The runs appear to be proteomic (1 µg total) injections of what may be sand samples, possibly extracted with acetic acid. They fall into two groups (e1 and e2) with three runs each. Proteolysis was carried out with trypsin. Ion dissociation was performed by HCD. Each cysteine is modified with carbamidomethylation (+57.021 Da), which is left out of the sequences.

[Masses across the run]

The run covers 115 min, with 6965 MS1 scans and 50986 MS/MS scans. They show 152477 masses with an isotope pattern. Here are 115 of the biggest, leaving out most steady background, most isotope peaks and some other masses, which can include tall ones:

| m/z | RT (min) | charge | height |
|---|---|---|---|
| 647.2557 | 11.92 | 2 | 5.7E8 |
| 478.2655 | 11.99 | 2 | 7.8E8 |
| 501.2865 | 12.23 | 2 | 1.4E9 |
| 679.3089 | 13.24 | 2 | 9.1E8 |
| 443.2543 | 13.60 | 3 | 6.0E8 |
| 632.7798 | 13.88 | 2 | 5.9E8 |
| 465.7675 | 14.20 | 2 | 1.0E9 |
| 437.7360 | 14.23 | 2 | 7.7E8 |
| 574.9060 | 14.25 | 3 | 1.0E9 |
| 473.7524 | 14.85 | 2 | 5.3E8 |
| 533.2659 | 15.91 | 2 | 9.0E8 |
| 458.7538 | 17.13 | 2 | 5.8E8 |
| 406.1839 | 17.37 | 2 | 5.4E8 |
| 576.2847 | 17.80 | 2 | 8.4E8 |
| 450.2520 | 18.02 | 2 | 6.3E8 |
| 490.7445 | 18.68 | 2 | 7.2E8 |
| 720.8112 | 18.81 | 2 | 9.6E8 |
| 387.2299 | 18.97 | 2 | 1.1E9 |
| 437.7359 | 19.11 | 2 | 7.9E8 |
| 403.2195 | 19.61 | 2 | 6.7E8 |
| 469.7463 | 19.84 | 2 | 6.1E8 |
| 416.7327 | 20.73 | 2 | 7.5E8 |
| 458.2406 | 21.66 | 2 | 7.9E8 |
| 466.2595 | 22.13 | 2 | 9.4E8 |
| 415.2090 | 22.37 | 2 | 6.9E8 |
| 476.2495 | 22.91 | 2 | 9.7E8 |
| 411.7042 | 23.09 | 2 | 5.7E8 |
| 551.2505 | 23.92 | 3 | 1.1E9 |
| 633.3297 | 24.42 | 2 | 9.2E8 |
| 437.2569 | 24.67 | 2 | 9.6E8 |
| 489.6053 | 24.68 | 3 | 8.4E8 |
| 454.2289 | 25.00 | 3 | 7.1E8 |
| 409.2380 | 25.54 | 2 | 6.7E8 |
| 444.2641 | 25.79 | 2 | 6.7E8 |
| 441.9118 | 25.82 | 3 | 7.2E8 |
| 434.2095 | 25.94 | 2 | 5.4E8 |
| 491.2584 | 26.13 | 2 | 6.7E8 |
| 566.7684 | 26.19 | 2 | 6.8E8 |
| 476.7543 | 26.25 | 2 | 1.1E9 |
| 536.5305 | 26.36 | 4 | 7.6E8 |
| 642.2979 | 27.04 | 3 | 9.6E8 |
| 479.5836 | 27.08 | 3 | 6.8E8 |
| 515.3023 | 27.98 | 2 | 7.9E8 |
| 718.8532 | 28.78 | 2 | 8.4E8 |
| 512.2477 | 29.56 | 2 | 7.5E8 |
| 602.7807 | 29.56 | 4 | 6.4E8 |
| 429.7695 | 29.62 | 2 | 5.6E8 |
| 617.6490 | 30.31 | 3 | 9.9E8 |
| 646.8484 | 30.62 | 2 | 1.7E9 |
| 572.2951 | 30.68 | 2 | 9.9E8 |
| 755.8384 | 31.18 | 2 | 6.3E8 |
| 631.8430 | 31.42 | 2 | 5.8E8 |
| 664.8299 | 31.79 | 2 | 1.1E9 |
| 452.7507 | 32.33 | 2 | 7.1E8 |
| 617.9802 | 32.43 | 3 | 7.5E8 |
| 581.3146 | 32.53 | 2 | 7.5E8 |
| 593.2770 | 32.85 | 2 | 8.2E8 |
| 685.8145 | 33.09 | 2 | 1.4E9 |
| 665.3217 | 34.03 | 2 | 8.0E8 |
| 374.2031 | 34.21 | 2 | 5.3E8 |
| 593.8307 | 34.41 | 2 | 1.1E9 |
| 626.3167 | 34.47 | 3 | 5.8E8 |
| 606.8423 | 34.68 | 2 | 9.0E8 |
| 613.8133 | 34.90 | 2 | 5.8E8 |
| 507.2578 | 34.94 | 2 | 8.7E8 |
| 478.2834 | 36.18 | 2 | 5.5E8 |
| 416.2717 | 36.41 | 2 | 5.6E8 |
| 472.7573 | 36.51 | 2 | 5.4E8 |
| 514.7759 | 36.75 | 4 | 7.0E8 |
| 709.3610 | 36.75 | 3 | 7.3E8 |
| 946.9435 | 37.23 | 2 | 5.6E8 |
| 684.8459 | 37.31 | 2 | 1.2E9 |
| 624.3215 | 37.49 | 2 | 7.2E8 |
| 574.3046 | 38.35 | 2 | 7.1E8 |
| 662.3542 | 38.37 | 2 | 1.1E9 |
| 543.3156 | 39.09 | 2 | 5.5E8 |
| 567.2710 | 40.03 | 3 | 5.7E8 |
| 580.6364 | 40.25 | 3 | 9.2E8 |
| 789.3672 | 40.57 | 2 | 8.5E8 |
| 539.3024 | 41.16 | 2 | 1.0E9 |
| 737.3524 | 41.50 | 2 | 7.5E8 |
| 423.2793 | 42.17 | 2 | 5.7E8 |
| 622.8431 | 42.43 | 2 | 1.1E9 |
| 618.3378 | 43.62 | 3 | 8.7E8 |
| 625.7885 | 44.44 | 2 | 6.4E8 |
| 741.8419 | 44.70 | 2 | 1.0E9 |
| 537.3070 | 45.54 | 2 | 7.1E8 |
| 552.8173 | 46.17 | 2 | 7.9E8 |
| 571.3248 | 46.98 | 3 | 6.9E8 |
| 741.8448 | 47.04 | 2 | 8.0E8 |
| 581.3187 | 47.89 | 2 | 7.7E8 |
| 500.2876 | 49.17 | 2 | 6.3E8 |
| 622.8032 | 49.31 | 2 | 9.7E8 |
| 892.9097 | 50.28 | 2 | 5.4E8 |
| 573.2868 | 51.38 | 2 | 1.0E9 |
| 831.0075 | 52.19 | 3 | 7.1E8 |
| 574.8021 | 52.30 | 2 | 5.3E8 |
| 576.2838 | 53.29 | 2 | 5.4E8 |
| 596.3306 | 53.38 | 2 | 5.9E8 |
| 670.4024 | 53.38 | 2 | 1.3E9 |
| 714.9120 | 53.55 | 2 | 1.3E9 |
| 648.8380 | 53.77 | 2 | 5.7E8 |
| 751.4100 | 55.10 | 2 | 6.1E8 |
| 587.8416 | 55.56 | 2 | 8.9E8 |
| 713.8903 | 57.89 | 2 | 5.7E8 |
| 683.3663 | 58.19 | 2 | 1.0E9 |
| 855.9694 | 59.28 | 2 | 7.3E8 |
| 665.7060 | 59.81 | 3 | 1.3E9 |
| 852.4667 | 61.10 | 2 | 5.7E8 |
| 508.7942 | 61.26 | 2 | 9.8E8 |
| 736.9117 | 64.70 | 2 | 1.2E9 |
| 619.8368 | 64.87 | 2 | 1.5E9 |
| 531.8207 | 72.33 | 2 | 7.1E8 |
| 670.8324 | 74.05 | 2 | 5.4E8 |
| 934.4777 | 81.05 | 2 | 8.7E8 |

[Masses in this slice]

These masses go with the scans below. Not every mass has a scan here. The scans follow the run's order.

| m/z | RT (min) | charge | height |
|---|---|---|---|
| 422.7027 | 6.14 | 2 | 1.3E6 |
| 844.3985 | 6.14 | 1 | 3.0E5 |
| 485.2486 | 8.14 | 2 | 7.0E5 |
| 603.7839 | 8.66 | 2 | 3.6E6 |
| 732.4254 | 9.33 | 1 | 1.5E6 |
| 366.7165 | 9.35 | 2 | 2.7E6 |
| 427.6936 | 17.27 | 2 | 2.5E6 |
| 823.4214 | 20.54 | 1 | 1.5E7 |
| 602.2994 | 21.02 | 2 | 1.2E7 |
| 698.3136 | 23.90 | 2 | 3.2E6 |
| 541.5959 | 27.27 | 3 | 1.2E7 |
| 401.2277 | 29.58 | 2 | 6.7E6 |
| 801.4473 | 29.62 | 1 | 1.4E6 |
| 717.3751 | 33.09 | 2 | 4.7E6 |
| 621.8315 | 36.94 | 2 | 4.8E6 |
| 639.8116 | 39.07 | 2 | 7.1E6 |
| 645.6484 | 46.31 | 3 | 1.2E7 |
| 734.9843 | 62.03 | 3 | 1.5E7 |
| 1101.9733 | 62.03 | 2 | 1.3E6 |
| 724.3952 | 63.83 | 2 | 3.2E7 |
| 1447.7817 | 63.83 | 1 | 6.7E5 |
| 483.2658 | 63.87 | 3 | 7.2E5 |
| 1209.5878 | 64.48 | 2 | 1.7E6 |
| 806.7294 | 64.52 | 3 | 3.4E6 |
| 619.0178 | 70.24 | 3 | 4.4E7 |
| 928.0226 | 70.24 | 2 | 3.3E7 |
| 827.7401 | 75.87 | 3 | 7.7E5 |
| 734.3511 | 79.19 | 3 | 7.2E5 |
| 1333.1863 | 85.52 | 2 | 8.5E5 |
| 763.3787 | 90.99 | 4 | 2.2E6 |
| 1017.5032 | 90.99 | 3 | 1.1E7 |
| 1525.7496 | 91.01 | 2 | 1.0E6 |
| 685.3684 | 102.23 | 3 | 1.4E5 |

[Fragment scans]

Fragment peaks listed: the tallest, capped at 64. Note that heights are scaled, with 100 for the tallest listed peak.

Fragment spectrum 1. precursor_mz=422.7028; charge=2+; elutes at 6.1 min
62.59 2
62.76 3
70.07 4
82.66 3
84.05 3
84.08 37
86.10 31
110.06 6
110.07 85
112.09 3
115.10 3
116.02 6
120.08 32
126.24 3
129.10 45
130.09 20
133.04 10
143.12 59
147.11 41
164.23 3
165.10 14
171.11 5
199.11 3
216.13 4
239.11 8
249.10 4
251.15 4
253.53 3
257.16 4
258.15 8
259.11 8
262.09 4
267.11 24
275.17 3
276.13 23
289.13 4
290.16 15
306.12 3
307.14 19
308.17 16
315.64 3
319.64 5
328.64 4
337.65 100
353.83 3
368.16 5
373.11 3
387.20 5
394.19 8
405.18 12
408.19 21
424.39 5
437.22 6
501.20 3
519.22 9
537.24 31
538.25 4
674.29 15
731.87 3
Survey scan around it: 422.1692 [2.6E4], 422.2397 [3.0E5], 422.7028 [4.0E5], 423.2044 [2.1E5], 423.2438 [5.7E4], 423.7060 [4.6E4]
Candidate peptides: {"GLHETCK": "99%"}
Annotated peaks: {"337.65": "y5²⁺", "110.07": "imm. H", "143.12": "a2", "129.10": "y1-H2O", "147.11": "y1", "84.08": "imm. K-NH3", "86.10": "imm. L/I", "537.24": "y4", "267.11": "int(HE)", "408.19": "y3", "130.09": "y1-NH3", "307.14": "y2", "308.17": "b3", "290.16": "b3-H2O", "674.29": "y5", "133.04": "imm. C(cam)", "519.22": "y4-H2O", "239.11": "int(HE-CO)", "394.19": "y6²⁺", "437.22": "b4", "368.16": "int(HET)", "171.11": "b2", "262.09": "int(TC)", "328.64": "y5-H2O²⁺", "251.15": "int(LH)", "289.13": "y2-H2O", "249.10": "int(HE-H2O)", "84.05": "imm. E-H2O"}

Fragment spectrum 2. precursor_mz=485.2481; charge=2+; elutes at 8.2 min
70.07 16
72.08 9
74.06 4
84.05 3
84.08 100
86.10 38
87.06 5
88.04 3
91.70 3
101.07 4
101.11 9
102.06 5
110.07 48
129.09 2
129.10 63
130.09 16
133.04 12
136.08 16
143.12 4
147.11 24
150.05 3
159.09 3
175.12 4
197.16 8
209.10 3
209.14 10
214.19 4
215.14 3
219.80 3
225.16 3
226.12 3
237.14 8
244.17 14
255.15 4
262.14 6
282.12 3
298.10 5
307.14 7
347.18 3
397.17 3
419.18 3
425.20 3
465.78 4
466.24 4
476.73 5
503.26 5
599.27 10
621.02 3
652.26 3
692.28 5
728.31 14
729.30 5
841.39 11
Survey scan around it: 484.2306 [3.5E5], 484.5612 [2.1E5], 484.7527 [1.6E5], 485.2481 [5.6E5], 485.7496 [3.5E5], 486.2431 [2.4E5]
Candidate peptides: {"KIESSYDK": "99%"}
Annotated peaks: {"84.08": "imm. K-NH3", "129.10": "y1-H2O", "86.10": "imm. L/I", "147.11": "y1", "130.09": "y1-NH3", "136.08": "imm. Y", "728.31": "y6", "841.39": "y7", "599.27": "y5", "101.11": "a1", "262.14": "y2", "476.73": "prec-NH3²⁺", "102.06": "imm. E", "214.19": "a2", "225.16": "b2-NH3", "84.05": "imm. E-H2O", "88.04": "imm. D", "425.20": "y3"}

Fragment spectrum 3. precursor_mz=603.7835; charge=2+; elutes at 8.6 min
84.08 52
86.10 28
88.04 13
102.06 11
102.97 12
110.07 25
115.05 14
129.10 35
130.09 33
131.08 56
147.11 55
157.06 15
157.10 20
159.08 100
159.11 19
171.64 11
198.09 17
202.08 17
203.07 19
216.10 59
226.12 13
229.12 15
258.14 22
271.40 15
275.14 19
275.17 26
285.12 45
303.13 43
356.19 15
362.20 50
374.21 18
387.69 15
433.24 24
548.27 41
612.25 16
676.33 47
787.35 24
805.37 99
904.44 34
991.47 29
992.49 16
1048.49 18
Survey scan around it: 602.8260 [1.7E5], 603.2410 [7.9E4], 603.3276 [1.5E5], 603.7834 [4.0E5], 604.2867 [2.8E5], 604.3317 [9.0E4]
Candidate peptides: {"TGGSVEQDASQK": "99%"}
Annotated peaks: {"159.08": "b2", "805.37": "y7", "216.10": "b3", "131.08": "a2", "147.11": "y1", "84.08": "imm. K-NH3", "362.20": "y3", "676.33": "y6", "285.12": "b4-H2O", "303.13": "b4", "548.27": "y5", "129.10": "y1-H2O", "904.44": "y8", "130.09": "y1-NH3", "991.47": "y9", "275.17": "y2", "433.24": "y4", "787.35": "y7-H2O", "258.14": "y2-NH3", "275.14": "a4", "1048.49": "y10", "198.09": "b3-H2O", "202.08": "int(GGS)", "229.12": "int(VE)", "115.05": "int(GG)", "88.04": "imm. D", "102.06": "imm. E"}

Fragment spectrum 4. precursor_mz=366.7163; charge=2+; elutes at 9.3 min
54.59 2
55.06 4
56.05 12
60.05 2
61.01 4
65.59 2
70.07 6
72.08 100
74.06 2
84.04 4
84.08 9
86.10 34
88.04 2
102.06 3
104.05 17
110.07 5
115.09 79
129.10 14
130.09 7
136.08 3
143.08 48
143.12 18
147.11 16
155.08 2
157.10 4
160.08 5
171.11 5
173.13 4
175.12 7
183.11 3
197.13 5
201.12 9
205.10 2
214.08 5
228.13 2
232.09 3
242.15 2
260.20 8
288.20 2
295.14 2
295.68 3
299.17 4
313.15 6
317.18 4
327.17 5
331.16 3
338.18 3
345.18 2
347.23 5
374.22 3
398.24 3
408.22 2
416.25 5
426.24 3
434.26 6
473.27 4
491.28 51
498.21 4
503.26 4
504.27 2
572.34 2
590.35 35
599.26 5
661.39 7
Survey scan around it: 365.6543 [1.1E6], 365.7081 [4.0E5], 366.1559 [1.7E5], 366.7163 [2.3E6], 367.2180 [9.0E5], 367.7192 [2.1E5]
Candidate peptides: {"AAVGSSIK": "99%"}
Annotated peaks: {"72.08": "imm. V", "115.09": "a2", "491.28": "y5", "143.08": "b2", "590.35": "y6", "86.10": "imm. L/I", "143.12": "int(AV-CO)", "147.11": "y1", "129.10": "y1-H2O", "84.08": "imm. K-NH3", "201.12": "int(SI)", "260.20": "y2", "130.09": "y1-NH3", "661.39": "y7", "434.26": "y4", "171.11": "int(AV)", "347.23": "y3", "416.25": "y4-H2O", "214.08": "int(GSS-H2O)", "173.13": "int(SI-CO)", "157.10": "int(VG)", "299.17": "b4", "473.27": "y5-H2O", "232.09": "int(GSS)", "331.16": "int(VGSS)", "183.11": "int(SI-H2O)", "295.68": "y6²⁺", "242.15": "b3", "345.18": "int(GSSI)", "228.13": "int(AVG)", "60.05": "imm. S", "572.34": "y6-H2O"}

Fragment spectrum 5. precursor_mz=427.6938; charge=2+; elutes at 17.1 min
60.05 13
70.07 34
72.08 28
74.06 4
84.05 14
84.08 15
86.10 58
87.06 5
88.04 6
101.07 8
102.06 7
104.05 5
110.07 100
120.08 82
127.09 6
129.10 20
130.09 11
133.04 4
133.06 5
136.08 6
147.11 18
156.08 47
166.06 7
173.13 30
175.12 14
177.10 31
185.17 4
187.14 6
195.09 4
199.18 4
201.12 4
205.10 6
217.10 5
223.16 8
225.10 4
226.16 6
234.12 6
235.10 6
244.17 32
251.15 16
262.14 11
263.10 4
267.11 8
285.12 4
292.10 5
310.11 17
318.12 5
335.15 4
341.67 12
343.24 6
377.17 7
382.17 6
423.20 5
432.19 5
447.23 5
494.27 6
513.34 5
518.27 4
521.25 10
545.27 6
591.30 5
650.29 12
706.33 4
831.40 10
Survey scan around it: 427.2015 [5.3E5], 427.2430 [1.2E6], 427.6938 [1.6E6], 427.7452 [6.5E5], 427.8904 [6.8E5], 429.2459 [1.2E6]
Candidate peptides: {"GFESVCR": "55%", "another sequence or form": "45%"}
Annotated peaks: {"120.08": "imm. F", "177.10": "a2", "72.08": "imm. V", "84.05": "imm. E-H2O", "175.12": "y1", "60.05": "imm. S", "650.29": "y5", "521.25": "y4", "102.06": "imm. E", "205.10": "b2", "318.12": "y2-NH3", "133.04": "imm. C(cam)", "335.15": "y2"}

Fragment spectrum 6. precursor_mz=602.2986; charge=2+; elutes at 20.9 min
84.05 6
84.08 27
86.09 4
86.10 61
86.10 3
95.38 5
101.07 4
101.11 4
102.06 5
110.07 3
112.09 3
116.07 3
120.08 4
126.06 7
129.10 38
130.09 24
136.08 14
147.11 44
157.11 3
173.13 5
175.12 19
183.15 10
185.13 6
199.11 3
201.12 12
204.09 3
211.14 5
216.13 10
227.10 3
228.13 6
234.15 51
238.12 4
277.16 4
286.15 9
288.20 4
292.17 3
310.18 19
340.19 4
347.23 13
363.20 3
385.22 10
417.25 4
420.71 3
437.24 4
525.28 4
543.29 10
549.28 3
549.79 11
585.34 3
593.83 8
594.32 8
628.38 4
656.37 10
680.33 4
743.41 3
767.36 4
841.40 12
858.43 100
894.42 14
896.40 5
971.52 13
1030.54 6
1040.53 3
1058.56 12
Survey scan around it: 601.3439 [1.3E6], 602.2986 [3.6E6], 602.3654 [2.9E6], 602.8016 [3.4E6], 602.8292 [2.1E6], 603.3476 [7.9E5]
Candidate peptides: {"PPIEGGEVDYK": "95%"}
Annotated peaks: {"86.10": "imm. L/I", "147.11": "y1", "129.10": "y1-H2O", "84.08": "imm. K-NH3", "130.09": "y1-NH3", "310.18": "y2", "136.08": "imm. Y", "894.42": "b9", "84.05": "imm. E-H2O", "102.06": "imm. E", "896.40": "y8", "437.24": "b4", "101.11": "imm. K", "767.36": "y7", "680.33": "b7", "340.19": "int(PIE)", "292.17": "y2-H2O"}

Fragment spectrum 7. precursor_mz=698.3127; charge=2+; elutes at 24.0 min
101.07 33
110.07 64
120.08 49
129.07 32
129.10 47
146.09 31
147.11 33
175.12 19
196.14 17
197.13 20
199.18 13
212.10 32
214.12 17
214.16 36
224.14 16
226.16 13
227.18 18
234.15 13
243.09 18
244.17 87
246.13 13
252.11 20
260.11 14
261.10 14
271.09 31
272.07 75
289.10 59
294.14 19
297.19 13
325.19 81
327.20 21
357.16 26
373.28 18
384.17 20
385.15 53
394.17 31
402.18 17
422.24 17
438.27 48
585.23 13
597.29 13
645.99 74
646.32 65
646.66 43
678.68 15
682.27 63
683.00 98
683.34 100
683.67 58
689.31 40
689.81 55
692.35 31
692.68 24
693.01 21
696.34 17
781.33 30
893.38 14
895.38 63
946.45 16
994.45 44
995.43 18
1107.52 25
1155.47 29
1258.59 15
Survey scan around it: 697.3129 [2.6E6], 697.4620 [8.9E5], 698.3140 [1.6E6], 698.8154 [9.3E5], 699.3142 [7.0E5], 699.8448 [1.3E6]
Candidate peptides: {"QCIVNVCQCSK": "99%"}
Annotated peaks: {"272.07": "b2-NH3", "895.38": "y7", "682.27": "y5", "289.10": "b2", "689.81": "prec-NH3²⁺", "385.15": "b3-NH3", "129.10": "y1-H2O", "994.45": "y8", "689.31": "prec-H2O²⁺", "147.11": "y1", "101.07": "a1", "394.17": "y3", "271.09": "b2-H2O", "781.33": "y6", "1107.52": "y9", "327.20": "int(IVN)", "384.17": "b3-H2O", "402.18": "b3", "696.34": "b6-H2O", "261.10": "a2", "234.15": "y2", "597.29": "b5-H2O"}

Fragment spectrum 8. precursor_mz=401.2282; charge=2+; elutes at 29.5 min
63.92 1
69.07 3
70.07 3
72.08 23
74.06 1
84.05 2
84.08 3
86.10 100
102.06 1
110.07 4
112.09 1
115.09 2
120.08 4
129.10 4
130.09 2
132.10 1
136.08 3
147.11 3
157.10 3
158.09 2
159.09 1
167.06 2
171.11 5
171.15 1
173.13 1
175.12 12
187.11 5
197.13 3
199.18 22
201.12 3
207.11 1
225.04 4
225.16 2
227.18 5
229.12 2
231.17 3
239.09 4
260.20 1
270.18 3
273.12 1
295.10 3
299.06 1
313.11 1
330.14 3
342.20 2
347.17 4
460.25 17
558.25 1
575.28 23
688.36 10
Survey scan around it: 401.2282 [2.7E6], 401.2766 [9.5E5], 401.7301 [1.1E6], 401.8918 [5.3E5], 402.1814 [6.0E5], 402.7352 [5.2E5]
Candidate peptides: {"ILDIGDR": "99%"}
Annotated peaks: {"86.10": "imm. L/I", "575.28": "y5", "199.18": "a2", "460.25": "y4", "175.12": "y1", "688.36": "y6", "171.11": "int(IG)", "227.18": "b2", "347.17": "y3", "201.12": "int(LD-CO)", "330.14": "y3-NH3", "229.12": "int(LD)", "158.09": "y1-NH3", "342.20": "b3", "558.25": "y5-NH3", "112.09": "imm. R-NH3", "273.12": "y2-NH3"}

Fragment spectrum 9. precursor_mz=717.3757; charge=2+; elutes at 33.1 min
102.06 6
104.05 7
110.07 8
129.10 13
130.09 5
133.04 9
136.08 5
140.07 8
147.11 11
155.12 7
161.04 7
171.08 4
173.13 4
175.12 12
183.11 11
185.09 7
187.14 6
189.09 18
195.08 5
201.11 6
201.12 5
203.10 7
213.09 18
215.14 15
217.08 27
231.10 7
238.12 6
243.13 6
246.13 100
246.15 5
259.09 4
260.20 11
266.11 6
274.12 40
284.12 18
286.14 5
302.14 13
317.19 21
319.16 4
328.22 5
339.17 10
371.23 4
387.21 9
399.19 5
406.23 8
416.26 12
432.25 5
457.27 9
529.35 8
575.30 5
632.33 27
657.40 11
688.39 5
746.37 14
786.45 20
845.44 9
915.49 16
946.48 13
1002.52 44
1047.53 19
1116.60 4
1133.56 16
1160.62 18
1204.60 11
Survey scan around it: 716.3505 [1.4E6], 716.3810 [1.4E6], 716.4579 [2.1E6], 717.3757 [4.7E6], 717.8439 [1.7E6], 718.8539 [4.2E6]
Candidate peptides: {"CILTTVNPETGTK": "90%"}
Annotated peaks: {"246.13": "a2", "274.12": "b2", "632.33": "y6", "1047.53": "y10", "1160.62": "y11", "746.37": "y7", "129.10": "y1-H2O", "946.48": "y9", "147.11": "y1", "133.04": "a1", "845.44": "y8", "387.21": "b3", "406.23": "y4", "102.06": "imm. E", "328.22": "int(ILT)", "130.09": "y1-NH3"}
Apparently also in the isolation window: ETAMSEEQLVAAR/2 at m/z 717.85, with y1 175.12, b2 231.10, y2 246.15, b3 302.14, y3 317.19, y4 416.26, y5 529.35, y6 657.40, y7 786.45, y8 915.49, y9 1002.52, y10 1133.56, y11 1204.60

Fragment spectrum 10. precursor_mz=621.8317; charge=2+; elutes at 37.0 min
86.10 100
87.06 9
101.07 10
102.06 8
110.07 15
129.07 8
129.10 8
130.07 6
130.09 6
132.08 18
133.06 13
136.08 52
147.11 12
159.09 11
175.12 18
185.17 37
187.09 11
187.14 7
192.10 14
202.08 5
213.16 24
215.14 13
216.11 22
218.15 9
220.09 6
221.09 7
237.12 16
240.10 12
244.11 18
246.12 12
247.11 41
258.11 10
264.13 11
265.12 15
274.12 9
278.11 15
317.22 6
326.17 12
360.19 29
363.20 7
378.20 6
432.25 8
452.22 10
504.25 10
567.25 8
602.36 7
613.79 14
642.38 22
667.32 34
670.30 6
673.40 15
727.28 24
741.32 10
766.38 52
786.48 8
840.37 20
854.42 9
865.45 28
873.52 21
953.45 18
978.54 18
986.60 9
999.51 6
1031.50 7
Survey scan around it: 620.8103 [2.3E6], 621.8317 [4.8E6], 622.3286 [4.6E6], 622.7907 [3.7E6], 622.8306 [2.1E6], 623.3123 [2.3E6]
Candidate peptides: {"YTLVVYNSAGR": "99%"}
Annotated peaks: {"86.10": "imm. L/I", "136.08": "imm. Y", "766.38": "y7", "247.11": "b2-H2O", "185.17": "int(LV-CO)", "667.32": "y6", "360.19": "b3-H2O", "865.45": "y8", "213.16": "int(LV)", "978.54": "y9", "175.12": "y1", "237.12": "a2", "265.12": "b2", "278.11": "int(YN)", "215.14": "int(TL)", "101.07": "int(AG-CO)", "504.25": "y5", "87.06": "imm. N", "129.07": "int(AG)", "187.14": "int(TL-CO)", "378.20": "b3"}
Apparently also in the isolation window: GWNNEPLDVAK/2 at m/z 621.81, with y1 147.11, y2 218.15, b2 244.11, y3 317.22, y4 432.25, y6 642.38, y9 999.51

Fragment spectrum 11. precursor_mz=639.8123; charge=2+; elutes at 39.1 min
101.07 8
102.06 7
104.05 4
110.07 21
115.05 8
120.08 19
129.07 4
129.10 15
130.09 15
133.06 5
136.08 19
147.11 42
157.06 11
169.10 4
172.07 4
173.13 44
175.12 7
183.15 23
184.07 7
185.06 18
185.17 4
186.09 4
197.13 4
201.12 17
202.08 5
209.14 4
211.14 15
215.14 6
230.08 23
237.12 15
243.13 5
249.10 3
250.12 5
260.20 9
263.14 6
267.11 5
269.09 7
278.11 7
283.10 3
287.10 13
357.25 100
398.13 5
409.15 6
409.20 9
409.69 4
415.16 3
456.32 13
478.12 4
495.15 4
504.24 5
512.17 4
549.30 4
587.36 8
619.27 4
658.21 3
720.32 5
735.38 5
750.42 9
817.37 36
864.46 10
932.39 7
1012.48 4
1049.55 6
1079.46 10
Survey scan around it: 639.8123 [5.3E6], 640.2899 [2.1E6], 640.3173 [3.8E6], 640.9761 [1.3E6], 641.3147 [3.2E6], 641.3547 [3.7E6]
Candidate peptides: {"NN[+0.9840]GQNYMVPIK": "95%"}
Annotated peaks: {"357.25": "y3", "147.11": "y1", "183.15": "int(PI-CO)", "230.08": "b2", "136.08": "imm. Y", "211.14": "int(PI)", "130.09": "y1-NH3", "129.10": "y1-H2O", "287.10": "b3", "456.32": "y4", "864.46": "y7", "260.20": "y2", "750.42": "y6", "587.36": "y5", "101.07": "imm. Q", "278.11": "int(NY)", "269.09": "b3-H2O", "1049.55": "y9", "409.15": "int(NYM)", "250.12": "int(NY-CO)", "398.13": "b4-NH3", "202.08": "a2", "104.05": "imm. M", "512.17": "b5-NH3", "197.13": "int(VP)", "186.09": "int(GQ)", "415.16": "b4"}

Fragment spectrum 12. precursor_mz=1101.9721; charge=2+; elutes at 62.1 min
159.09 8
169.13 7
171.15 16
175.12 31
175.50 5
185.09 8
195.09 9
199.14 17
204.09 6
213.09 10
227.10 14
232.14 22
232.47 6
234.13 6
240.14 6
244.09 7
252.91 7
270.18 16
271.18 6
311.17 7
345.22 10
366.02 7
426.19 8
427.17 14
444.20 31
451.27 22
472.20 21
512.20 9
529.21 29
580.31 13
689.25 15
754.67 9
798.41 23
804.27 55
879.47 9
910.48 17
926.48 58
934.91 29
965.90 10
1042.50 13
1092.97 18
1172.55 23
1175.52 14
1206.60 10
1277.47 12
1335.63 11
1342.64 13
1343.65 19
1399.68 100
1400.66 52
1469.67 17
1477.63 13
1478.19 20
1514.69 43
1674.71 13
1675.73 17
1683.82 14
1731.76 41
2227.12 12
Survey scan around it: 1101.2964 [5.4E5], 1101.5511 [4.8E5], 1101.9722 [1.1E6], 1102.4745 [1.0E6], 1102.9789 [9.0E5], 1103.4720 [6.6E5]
Candidate peptides: {"YGNHGCN[+0.9840]GGLMDQAFEYIR": "99%"}
Annotated peaks: {"1399.68": "y12", "926.48": "y7", "804.27": "b7", "1514.69": "y13", "1731.76": "y15", "175.12": "y1", "444.20": "a4", "529.21": "b5", "934.91": "y16²⁺", "1172.55": "y9", "798.41": "y6", "451.27": "y3", "472.20": "b4", "1343.65": "y11 iso1", "1092.97": "prec-H2O²⁺", "689.25": "b6", "1342.64": "y11", "1674.71": "y14", "580.31": "y4", "1277.47": "b12", "195.09": "int(HG)", "512.20": "b5-NH3", "244.09": "int(DQ)", "271.18": "y2-NH3"}

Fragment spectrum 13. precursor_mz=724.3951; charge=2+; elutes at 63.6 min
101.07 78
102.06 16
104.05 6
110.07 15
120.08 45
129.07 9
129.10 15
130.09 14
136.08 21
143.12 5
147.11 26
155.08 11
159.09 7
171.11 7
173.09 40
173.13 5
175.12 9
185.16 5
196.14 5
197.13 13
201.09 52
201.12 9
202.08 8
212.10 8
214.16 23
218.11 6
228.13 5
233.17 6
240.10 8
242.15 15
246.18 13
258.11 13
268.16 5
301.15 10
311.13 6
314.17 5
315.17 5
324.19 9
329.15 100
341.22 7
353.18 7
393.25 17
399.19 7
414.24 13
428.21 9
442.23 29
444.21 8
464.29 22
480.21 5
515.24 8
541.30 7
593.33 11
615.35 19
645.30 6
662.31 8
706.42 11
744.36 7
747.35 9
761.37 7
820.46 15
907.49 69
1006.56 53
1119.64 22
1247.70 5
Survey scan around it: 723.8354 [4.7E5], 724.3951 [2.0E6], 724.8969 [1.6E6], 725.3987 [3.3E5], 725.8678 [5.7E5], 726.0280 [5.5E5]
Candidate peptides: {"AEQLVSNLEAFVK": "99%"}
Annotated peaks: {"329.15": "b3", "101.07": "imm. Q", "907.49": "y8", "1006.56": "y9", "201.09": "b2", "120.08": "imm. F", "173.09": "a2", "442.23": "b4", "147.11": "y1", "214.16": "int(QL-CO)", "464.29": "y4", "1119.64": "y10", "615.35": "y11-H2O²⁺", "393.25": "y3", "102.06": "imm. E", "129.10": "y1-H2O", "242.15": "int(QL)", "820.46": "y7", "130.09": "y1-NH3", "414.24": "a4", "258.11": "int(EQ)", "246.18": "y2", "593.33": "y5", "706.42": "y6", "301.15": "a3", "428.21": "int(NLEA)", "444.21": "int(SNLE)", "240.10": "int(EQ-H2O)", "541.30": "b5", "341.22": "int(QLV)", "311.13": "b3-H2O", "315.17": "int(SNL)", "1247.70": "y11", "314.17": "int(LEA)", "228.13": "int(NL)"}

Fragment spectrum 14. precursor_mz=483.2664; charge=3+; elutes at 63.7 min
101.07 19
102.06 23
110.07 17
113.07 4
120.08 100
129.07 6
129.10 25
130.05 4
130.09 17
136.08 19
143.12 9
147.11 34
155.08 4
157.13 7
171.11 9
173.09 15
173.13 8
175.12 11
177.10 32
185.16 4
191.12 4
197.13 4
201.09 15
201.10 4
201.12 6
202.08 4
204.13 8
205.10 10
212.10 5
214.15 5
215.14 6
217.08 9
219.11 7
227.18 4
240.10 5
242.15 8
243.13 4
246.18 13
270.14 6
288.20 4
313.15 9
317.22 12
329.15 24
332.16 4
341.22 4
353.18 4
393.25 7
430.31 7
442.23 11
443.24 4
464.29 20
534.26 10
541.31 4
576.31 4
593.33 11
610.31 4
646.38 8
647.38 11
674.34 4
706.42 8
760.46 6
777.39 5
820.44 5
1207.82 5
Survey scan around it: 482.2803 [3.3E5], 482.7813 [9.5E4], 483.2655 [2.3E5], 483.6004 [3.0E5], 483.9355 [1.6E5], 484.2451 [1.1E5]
The same neutral mass as scan 13, in a different charge state and at about the same time. Shared peaks include that scan's b4, b5, y1, y2, y3, y4, y5 and y6.
Candidate peptides: {"AEQLVSNLEAFVK": "99%"}
Annotated peaks: {"120.08": "imm. F", "147.11": "y1", "129.10": "y1-H2O", "329.15": "b3", "102.06": "imm. E", "464.29": "y4", "101.07": "imm. Q", "130.09": "y1-NH3", "173.09": "a2", "201.09": "b2", "246.18": "y2", "593.33": "y5", "442.23": "b4", "242.15": "int(QL)", "706.42": "y6", "393.25": "y3", "219.11": "int(AF)", "215.14": "int(LE-CO)", "214.15": "int(QL-CO)", "541.31": "b5", "202.08": "int(SN)", "576.31": "y5-NH3", "197.13": "y3²⁺", "610.31": "b6-H2O", "341.22": "int(QLV)", "243.13": "int(LE)", "191.12": "int(AF-CO)"}

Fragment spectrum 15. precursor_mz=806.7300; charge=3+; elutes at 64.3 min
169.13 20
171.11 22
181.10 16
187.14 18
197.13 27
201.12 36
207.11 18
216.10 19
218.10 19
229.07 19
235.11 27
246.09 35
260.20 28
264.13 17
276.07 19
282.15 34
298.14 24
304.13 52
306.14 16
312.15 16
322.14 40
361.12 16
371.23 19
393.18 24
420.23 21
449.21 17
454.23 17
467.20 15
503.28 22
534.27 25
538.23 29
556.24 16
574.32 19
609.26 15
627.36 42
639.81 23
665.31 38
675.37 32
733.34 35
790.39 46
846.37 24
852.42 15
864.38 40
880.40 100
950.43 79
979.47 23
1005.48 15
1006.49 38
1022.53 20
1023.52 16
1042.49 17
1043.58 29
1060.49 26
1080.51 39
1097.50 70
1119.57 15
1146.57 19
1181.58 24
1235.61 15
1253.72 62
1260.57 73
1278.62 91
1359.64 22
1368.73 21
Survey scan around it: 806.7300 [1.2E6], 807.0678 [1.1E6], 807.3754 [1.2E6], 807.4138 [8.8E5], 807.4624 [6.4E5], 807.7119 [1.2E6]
Candidate peptides: {"ASYAYAVDISVPTTVSQMNCLK": "99%"}
Annotated peaks: {"880.40": "y7", "1278.62": "y11", "304.13": "b3-H2O", "322.14": "b3", "1080.51": "y9", "665.31": "y5", "538.23": "b5-H2O", "260.20": "y2", "534.27": "y4", "393.18": "b4", "1181.58": "y10", "639.81": "y11²⁺", "979.47": "y8", "420.23": "y3", "556.24": "b5", "306.14": "int(AYA)", "609.26": "b6-H2O"}

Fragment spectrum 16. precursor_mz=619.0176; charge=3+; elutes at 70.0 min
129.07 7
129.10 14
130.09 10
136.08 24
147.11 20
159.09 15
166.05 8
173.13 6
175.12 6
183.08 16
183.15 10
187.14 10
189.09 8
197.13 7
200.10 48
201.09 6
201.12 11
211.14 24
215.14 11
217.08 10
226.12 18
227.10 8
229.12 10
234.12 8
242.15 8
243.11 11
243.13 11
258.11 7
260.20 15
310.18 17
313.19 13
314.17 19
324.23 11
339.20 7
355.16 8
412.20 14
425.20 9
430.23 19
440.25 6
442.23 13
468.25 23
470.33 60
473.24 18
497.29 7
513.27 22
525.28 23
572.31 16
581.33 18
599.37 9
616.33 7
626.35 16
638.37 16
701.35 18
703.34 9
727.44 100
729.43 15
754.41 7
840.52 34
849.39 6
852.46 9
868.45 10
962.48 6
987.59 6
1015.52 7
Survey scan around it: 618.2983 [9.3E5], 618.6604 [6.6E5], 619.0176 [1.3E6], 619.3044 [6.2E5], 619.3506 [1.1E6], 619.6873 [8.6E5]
Candidate peptides: {"AQIEAIQNFIGAEPLIK": "99%"}
Annotated peaks: {"727.44": "y7", "470.33": "y4", "200.10": "b2", "840.52": "y8", "211.14": "int(PL)", "513.27": "b5", "147.11": "y1", "314.17": "int(IEA)", "626.35": "b6", "183.08": "b2-NH3", "260.20": "y2", "129.10": "y1-H2O", "313.19": "b3", "442.23": "b4", "243.13": "int(IE)", "324.23": "int(PLI)", "243.11": "int(QN)", "215.14": "int(IE-CO)", "868.45": "b8", "130.09": "y1-NH3", "183.15": "int(PL-CO)", "187.14": "y3²⁺", "599.37": "y5", "425.20": "b4-NH3", "242.15": "int(QI)", "355.16": "int(GAEP)", "227.10": "int(EP)", "754.41": "b7", "129.07": "int(GA)", "258.11": "int(GAE)", "1015.52": "b9", "201.09": "int(EA)", "987.59": "y9"}

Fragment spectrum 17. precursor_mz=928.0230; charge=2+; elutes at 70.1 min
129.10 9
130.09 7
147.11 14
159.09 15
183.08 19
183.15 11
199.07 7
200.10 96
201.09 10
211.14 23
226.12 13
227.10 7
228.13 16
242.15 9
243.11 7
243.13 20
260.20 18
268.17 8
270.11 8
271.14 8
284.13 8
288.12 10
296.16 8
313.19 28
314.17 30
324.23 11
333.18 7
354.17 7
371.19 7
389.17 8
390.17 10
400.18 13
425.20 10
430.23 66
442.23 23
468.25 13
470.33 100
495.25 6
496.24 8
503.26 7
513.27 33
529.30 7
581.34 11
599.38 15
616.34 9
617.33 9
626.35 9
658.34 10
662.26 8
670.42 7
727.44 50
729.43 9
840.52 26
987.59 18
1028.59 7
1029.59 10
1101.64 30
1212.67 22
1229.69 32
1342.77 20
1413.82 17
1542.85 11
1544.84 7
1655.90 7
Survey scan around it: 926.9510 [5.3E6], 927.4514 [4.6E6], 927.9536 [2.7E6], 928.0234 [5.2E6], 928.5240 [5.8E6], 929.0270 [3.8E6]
Same neutral mass as scan 16, in a different charge state and at about the same time. The peaks in common include that scan's b6, y1, y2, y4, y5, y7, y8 and y9.
Candidate peptides: {"AQIEAIQNFIGAEPLIK": "99%"}
Annotated peaks: {"470.33": "y4", "200.10": "b2", "727.44": "y7", "513.27": "b5", "1229.69": "y11", "1101.64": "y10", "314.17": "int(IEA)", "313.19": "b3", "840.52": "y8", "442.23": "b4", "211.14": "int(PL)", "1212.67": "y11-NH3", "243.13": "int(IE)", "1342.77": "y12", "183.08": "b2-NH3", "987.59": "y9", "260.20": "y2", "1413.82": "y13", "599.38": "y5", "147.11": "y1", "1542.85": "y14", "183.15": "int(PL-CO)", "324.23": "int(PLI)", "425.20": "b4-NH3", "201.09": "int(EA)", "626.35": "b6", "242.15": "int(QI)", "129.10": "y1-H2O", "296.16": "b3-NH3", "496.24": "b5-NH3", "670.42": "y6", "371.19": "int(QIE)", "243.11": "int(QN)", "130.09": "y1-NH3", "227.10": "int(EP)", "503.26": "int(IQNF)", "495.25": "b5-H2O"}

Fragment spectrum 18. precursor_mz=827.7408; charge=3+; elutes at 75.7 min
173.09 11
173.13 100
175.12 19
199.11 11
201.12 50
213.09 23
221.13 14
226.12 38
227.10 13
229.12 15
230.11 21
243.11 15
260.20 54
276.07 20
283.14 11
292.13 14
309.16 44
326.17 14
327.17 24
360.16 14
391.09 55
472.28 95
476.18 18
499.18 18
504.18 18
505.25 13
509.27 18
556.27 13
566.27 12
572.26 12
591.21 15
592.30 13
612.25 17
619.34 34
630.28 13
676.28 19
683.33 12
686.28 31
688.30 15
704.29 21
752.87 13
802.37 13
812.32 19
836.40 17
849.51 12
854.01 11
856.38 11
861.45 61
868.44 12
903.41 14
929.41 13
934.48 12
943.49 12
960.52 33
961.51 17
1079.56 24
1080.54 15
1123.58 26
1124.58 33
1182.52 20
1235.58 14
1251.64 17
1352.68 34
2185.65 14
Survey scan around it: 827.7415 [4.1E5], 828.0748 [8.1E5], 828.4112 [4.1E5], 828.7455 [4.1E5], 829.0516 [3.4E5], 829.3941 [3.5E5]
Candidate peptides: {"TVCDDLPQTVTQYVNQFPDLK": "99%"}
Annotated peaks: {"173.13": "a2", "472.28": "y4", "861.45": "y7", "391.09": "int(CDD)", "260.20": "y2", "201.12": "b2", "309.16": "int(PQT-H2O)", "226.12": "int(PQ)", "619.34": "y5", "1352.68": "y11", "960.52": "y8", "1124.58": "y9 iso1", "686.28": "b6-H2O", "1123.58": "y9", "327.17": "int(PQT)", "213.09": "int(PD)", "704.29": "b6", "230.11": "int(QT)", "276.07": "int(CD)", "476.18": "b4", "504.18": "int(CDDL)", "1251.64": "y10", "591.21": "b5", "243.11": "int(NQ)", "229.12": "int(DL)", "292.13": "int(QY)", "360.16": "int(FPD)", "326.17": "int(DLP)", "929.41": "b8", "943.49": "y8-NH3"}

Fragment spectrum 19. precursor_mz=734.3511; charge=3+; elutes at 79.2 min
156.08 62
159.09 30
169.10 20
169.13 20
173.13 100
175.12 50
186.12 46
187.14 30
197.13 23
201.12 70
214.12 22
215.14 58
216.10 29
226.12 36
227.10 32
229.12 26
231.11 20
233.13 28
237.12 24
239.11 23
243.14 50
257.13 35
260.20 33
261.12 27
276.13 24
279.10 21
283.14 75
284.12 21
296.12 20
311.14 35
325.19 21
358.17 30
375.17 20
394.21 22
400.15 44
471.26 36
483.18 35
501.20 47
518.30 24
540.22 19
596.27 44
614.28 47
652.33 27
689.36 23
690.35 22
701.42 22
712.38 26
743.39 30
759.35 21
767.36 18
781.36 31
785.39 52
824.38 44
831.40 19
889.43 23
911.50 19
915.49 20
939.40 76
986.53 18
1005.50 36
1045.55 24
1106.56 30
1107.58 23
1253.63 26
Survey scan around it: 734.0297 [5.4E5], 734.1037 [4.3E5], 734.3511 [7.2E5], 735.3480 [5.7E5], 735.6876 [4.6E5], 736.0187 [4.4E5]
Candidate peptides: no reliable match

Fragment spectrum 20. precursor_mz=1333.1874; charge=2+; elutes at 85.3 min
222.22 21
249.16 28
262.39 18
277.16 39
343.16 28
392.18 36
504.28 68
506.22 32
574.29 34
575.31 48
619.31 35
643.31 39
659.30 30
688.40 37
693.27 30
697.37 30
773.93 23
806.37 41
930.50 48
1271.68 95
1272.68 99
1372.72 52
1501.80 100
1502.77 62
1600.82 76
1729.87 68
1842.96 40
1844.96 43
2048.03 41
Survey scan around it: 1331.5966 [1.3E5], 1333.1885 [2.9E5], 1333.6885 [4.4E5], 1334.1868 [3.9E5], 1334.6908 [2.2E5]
Candidate peptides: unassigned

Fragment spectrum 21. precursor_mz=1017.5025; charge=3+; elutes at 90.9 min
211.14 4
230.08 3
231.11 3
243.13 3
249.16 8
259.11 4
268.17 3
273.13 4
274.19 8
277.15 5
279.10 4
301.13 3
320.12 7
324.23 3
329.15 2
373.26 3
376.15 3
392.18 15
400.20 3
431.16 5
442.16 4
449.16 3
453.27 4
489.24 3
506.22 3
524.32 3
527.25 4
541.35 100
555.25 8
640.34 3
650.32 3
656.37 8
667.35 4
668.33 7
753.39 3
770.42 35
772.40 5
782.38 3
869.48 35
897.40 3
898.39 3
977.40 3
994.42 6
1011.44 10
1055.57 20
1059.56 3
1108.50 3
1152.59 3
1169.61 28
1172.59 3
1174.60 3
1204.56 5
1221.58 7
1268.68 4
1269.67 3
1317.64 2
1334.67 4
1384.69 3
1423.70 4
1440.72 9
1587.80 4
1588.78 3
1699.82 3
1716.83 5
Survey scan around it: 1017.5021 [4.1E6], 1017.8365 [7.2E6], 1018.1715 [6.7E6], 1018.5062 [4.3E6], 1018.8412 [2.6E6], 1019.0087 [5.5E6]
Candidate peptides: {"LYDYLNDNPLIEFGDVNWVNDPAVVR": "99%"}
Annotated peaks: {"541.35": "y5", "770.42": "y7", "869.48": "y8", "1169.61": "y10", "1055.57": "y9", "392.18": "b3", "1011.44": "b8", "1440.72": "y13", "274.19": "y2", "249.16": "a2", "656.37": "y6", "555.25": "b4", "320.12": "int(FGD)", "1221.58": "b10", "668.33": "b5", "994.42": "b8-NH3", "277.15": "b2", "1716.83": "y15", "1204.56": "b10-NH3", "1334.67": "b11", "1268.68": "y11", "453.27": "int(PLIE)", "211.14": "int(PL)", "527.25": "a4", "279.10": "int(YD)", "1587.80": "y14", "1423.70": "y13-NH3", "442.16": "int(YDY)", "273.13": "int(NW-CO)", "897.40": "b7", "1699.82": "y15-NH3", "301.13": "int(NW)", "1152.59": "y10-NH3", "449.16": "int(EFGD)", "506.22": "int(DYLN)", "373.26": "y3", "524.32": "y5-NH3", "1108.50": "b9", "782.38": "b6", "400.20": "int(VNW)", "650.32": "b5-H2O", "243.13": "int(IE)", "753.39": "y7-NH3", "268.17": "int(PAV)", "640.34": "a5", "230.08": "int(ND)", "324.23": "int(PLI)", "329.15": "int(DVN)", "1317.64": "b11-NH3"}

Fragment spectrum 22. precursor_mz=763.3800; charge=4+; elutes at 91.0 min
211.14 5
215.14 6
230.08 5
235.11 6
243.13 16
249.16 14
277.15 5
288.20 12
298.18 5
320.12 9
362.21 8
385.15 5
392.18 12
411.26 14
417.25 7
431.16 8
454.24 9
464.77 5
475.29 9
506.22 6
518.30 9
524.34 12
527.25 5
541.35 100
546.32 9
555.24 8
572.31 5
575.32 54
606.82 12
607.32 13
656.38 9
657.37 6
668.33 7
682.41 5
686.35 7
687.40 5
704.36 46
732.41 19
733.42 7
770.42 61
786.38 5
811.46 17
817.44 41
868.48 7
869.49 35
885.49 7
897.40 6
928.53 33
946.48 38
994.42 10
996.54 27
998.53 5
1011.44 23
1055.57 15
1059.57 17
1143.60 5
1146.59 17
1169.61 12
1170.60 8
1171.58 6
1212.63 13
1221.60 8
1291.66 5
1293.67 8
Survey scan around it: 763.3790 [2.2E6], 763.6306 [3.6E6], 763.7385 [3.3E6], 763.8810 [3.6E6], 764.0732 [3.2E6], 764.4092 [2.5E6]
Same neutral mass as scan 21, at another charge and at about the same time. Shared peaks include scan 21's b8, b10, y5, y6, y7, y8, y9 and y10.
Candidate peptides: {"LYDYLNDNPLIEFGDVNWVNDPAVVR": "99%"}
Annotated peaks: {"541.35": "y5", "770.42": "y7", "869.49": "y8", "1011.44": "b8", "1055.57": "y9", "249.16": "a2", "1169.61": "y10", "392.18": "b3", "994.42": "b8-NH3", "320.12": "int(FGD)", "656.38": "y6", "1221.60": "b10", "555.24": "b4", "668.33": "b5", "897.40": "b7", "657.37": "int(PLIEFG)", "506.22": "int(DYLN)", "277.15": "b2", "527.25": "a4"}
Apparently also in the isolation window: IPTVISAEGQFSLELEGTELR/3 at m/z 763.74, with b2 211.14, y2 288.20, b4 411.26, y3 417.25, y4 518.30, b5 524.34, y5 575.32, b7 682.41, y6 704.36, b8 811.46, y7 817.44, b9 868.48, y8 946.48, b10 996.54, y9 1059.57, y11 1293.67

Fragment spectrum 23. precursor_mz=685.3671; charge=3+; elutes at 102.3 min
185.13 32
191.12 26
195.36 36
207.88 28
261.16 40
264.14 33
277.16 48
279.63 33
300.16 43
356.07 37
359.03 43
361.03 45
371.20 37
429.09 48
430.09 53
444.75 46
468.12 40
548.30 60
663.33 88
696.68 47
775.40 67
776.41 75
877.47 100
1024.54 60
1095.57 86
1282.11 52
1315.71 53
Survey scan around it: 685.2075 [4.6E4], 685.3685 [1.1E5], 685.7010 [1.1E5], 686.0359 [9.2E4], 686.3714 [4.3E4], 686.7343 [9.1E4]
Candidate peptides: {"QDALAYLLAAFTLDSSLNK": "90%"}
Annotated peaks: {"877.47": "y8", "663.33": "y6", "1095.57": "y10", "776.41": "y7", "775.40": "b7", "548.30": "y5", "1024.54": "y9", "277.16": "int(YL)", "300.16": "int(DAL)", "261.16": "y2", "185.13": "int(AL)"}

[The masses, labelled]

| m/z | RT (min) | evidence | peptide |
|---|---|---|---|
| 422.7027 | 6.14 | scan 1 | GLHETCK |
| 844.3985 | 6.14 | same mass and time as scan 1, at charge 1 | GLHETCK |
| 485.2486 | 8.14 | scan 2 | KIESSYDK |
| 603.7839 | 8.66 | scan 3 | TGGSVEQDASQK |
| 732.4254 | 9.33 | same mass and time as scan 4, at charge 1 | AAVGSSIK |
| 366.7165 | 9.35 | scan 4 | AAVGSSIK |
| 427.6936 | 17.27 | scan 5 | GFESVCR (uncertain) |
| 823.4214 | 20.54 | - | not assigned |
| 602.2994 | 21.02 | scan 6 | PPIEGGEVDYK |
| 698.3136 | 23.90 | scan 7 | QCIVNVCQCSK |
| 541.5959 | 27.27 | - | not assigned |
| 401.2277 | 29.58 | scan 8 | ILDIGDR |
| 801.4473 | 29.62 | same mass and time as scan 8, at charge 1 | ILDIGDR |
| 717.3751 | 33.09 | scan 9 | CILTTVNPETGTK |
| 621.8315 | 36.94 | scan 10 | YTLVVYNSAGR |
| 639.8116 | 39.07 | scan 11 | NN[+0.9840]GQNYMVPIK |
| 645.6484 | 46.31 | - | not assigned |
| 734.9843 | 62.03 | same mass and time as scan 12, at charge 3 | YGNHGCN[+0.9840]GGLMDQAFEYIR |
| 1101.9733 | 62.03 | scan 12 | YGNHGCN[+0.9840]GGLMDQAFEYIR |
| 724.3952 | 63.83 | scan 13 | AEQLVSNLEAFVK |
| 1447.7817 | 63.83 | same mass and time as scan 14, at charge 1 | AEQLVSNLEAFVK |
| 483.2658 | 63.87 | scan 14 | AEQLVSNLEAFVK |
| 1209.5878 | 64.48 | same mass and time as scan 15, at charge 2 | ASYAYAVDISVPTTVSQMNCLK |
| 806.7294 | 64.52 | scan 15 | ASYAYAVDISVPTTVSQMNCLK |
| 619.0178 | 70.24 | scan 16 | AQIEAIQNFIGAEPLIK |
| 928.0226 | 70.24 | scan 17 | AQIEAIQNFIGAEPLIK |
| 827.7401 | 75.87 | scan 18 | TVCDDLPQTVTQYVNQFPDLK |
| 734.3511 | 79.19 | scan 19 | not assigned |
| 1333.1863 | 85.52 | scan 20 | not assigned |
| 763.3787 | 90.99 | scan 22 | LYDYLNDNPLIEFGDVNWVNDPAVVR |
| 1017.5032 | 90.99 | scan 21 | LYDYLNDNPLIEFGDVNWVNDPAVVR |
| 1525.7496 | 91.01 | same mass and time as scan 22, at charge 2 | LYDYLNDNPLIEFGDVNWVNDPAVVR |
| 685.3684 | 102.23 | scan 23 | QDALAYLLAAFTLDSSLNK |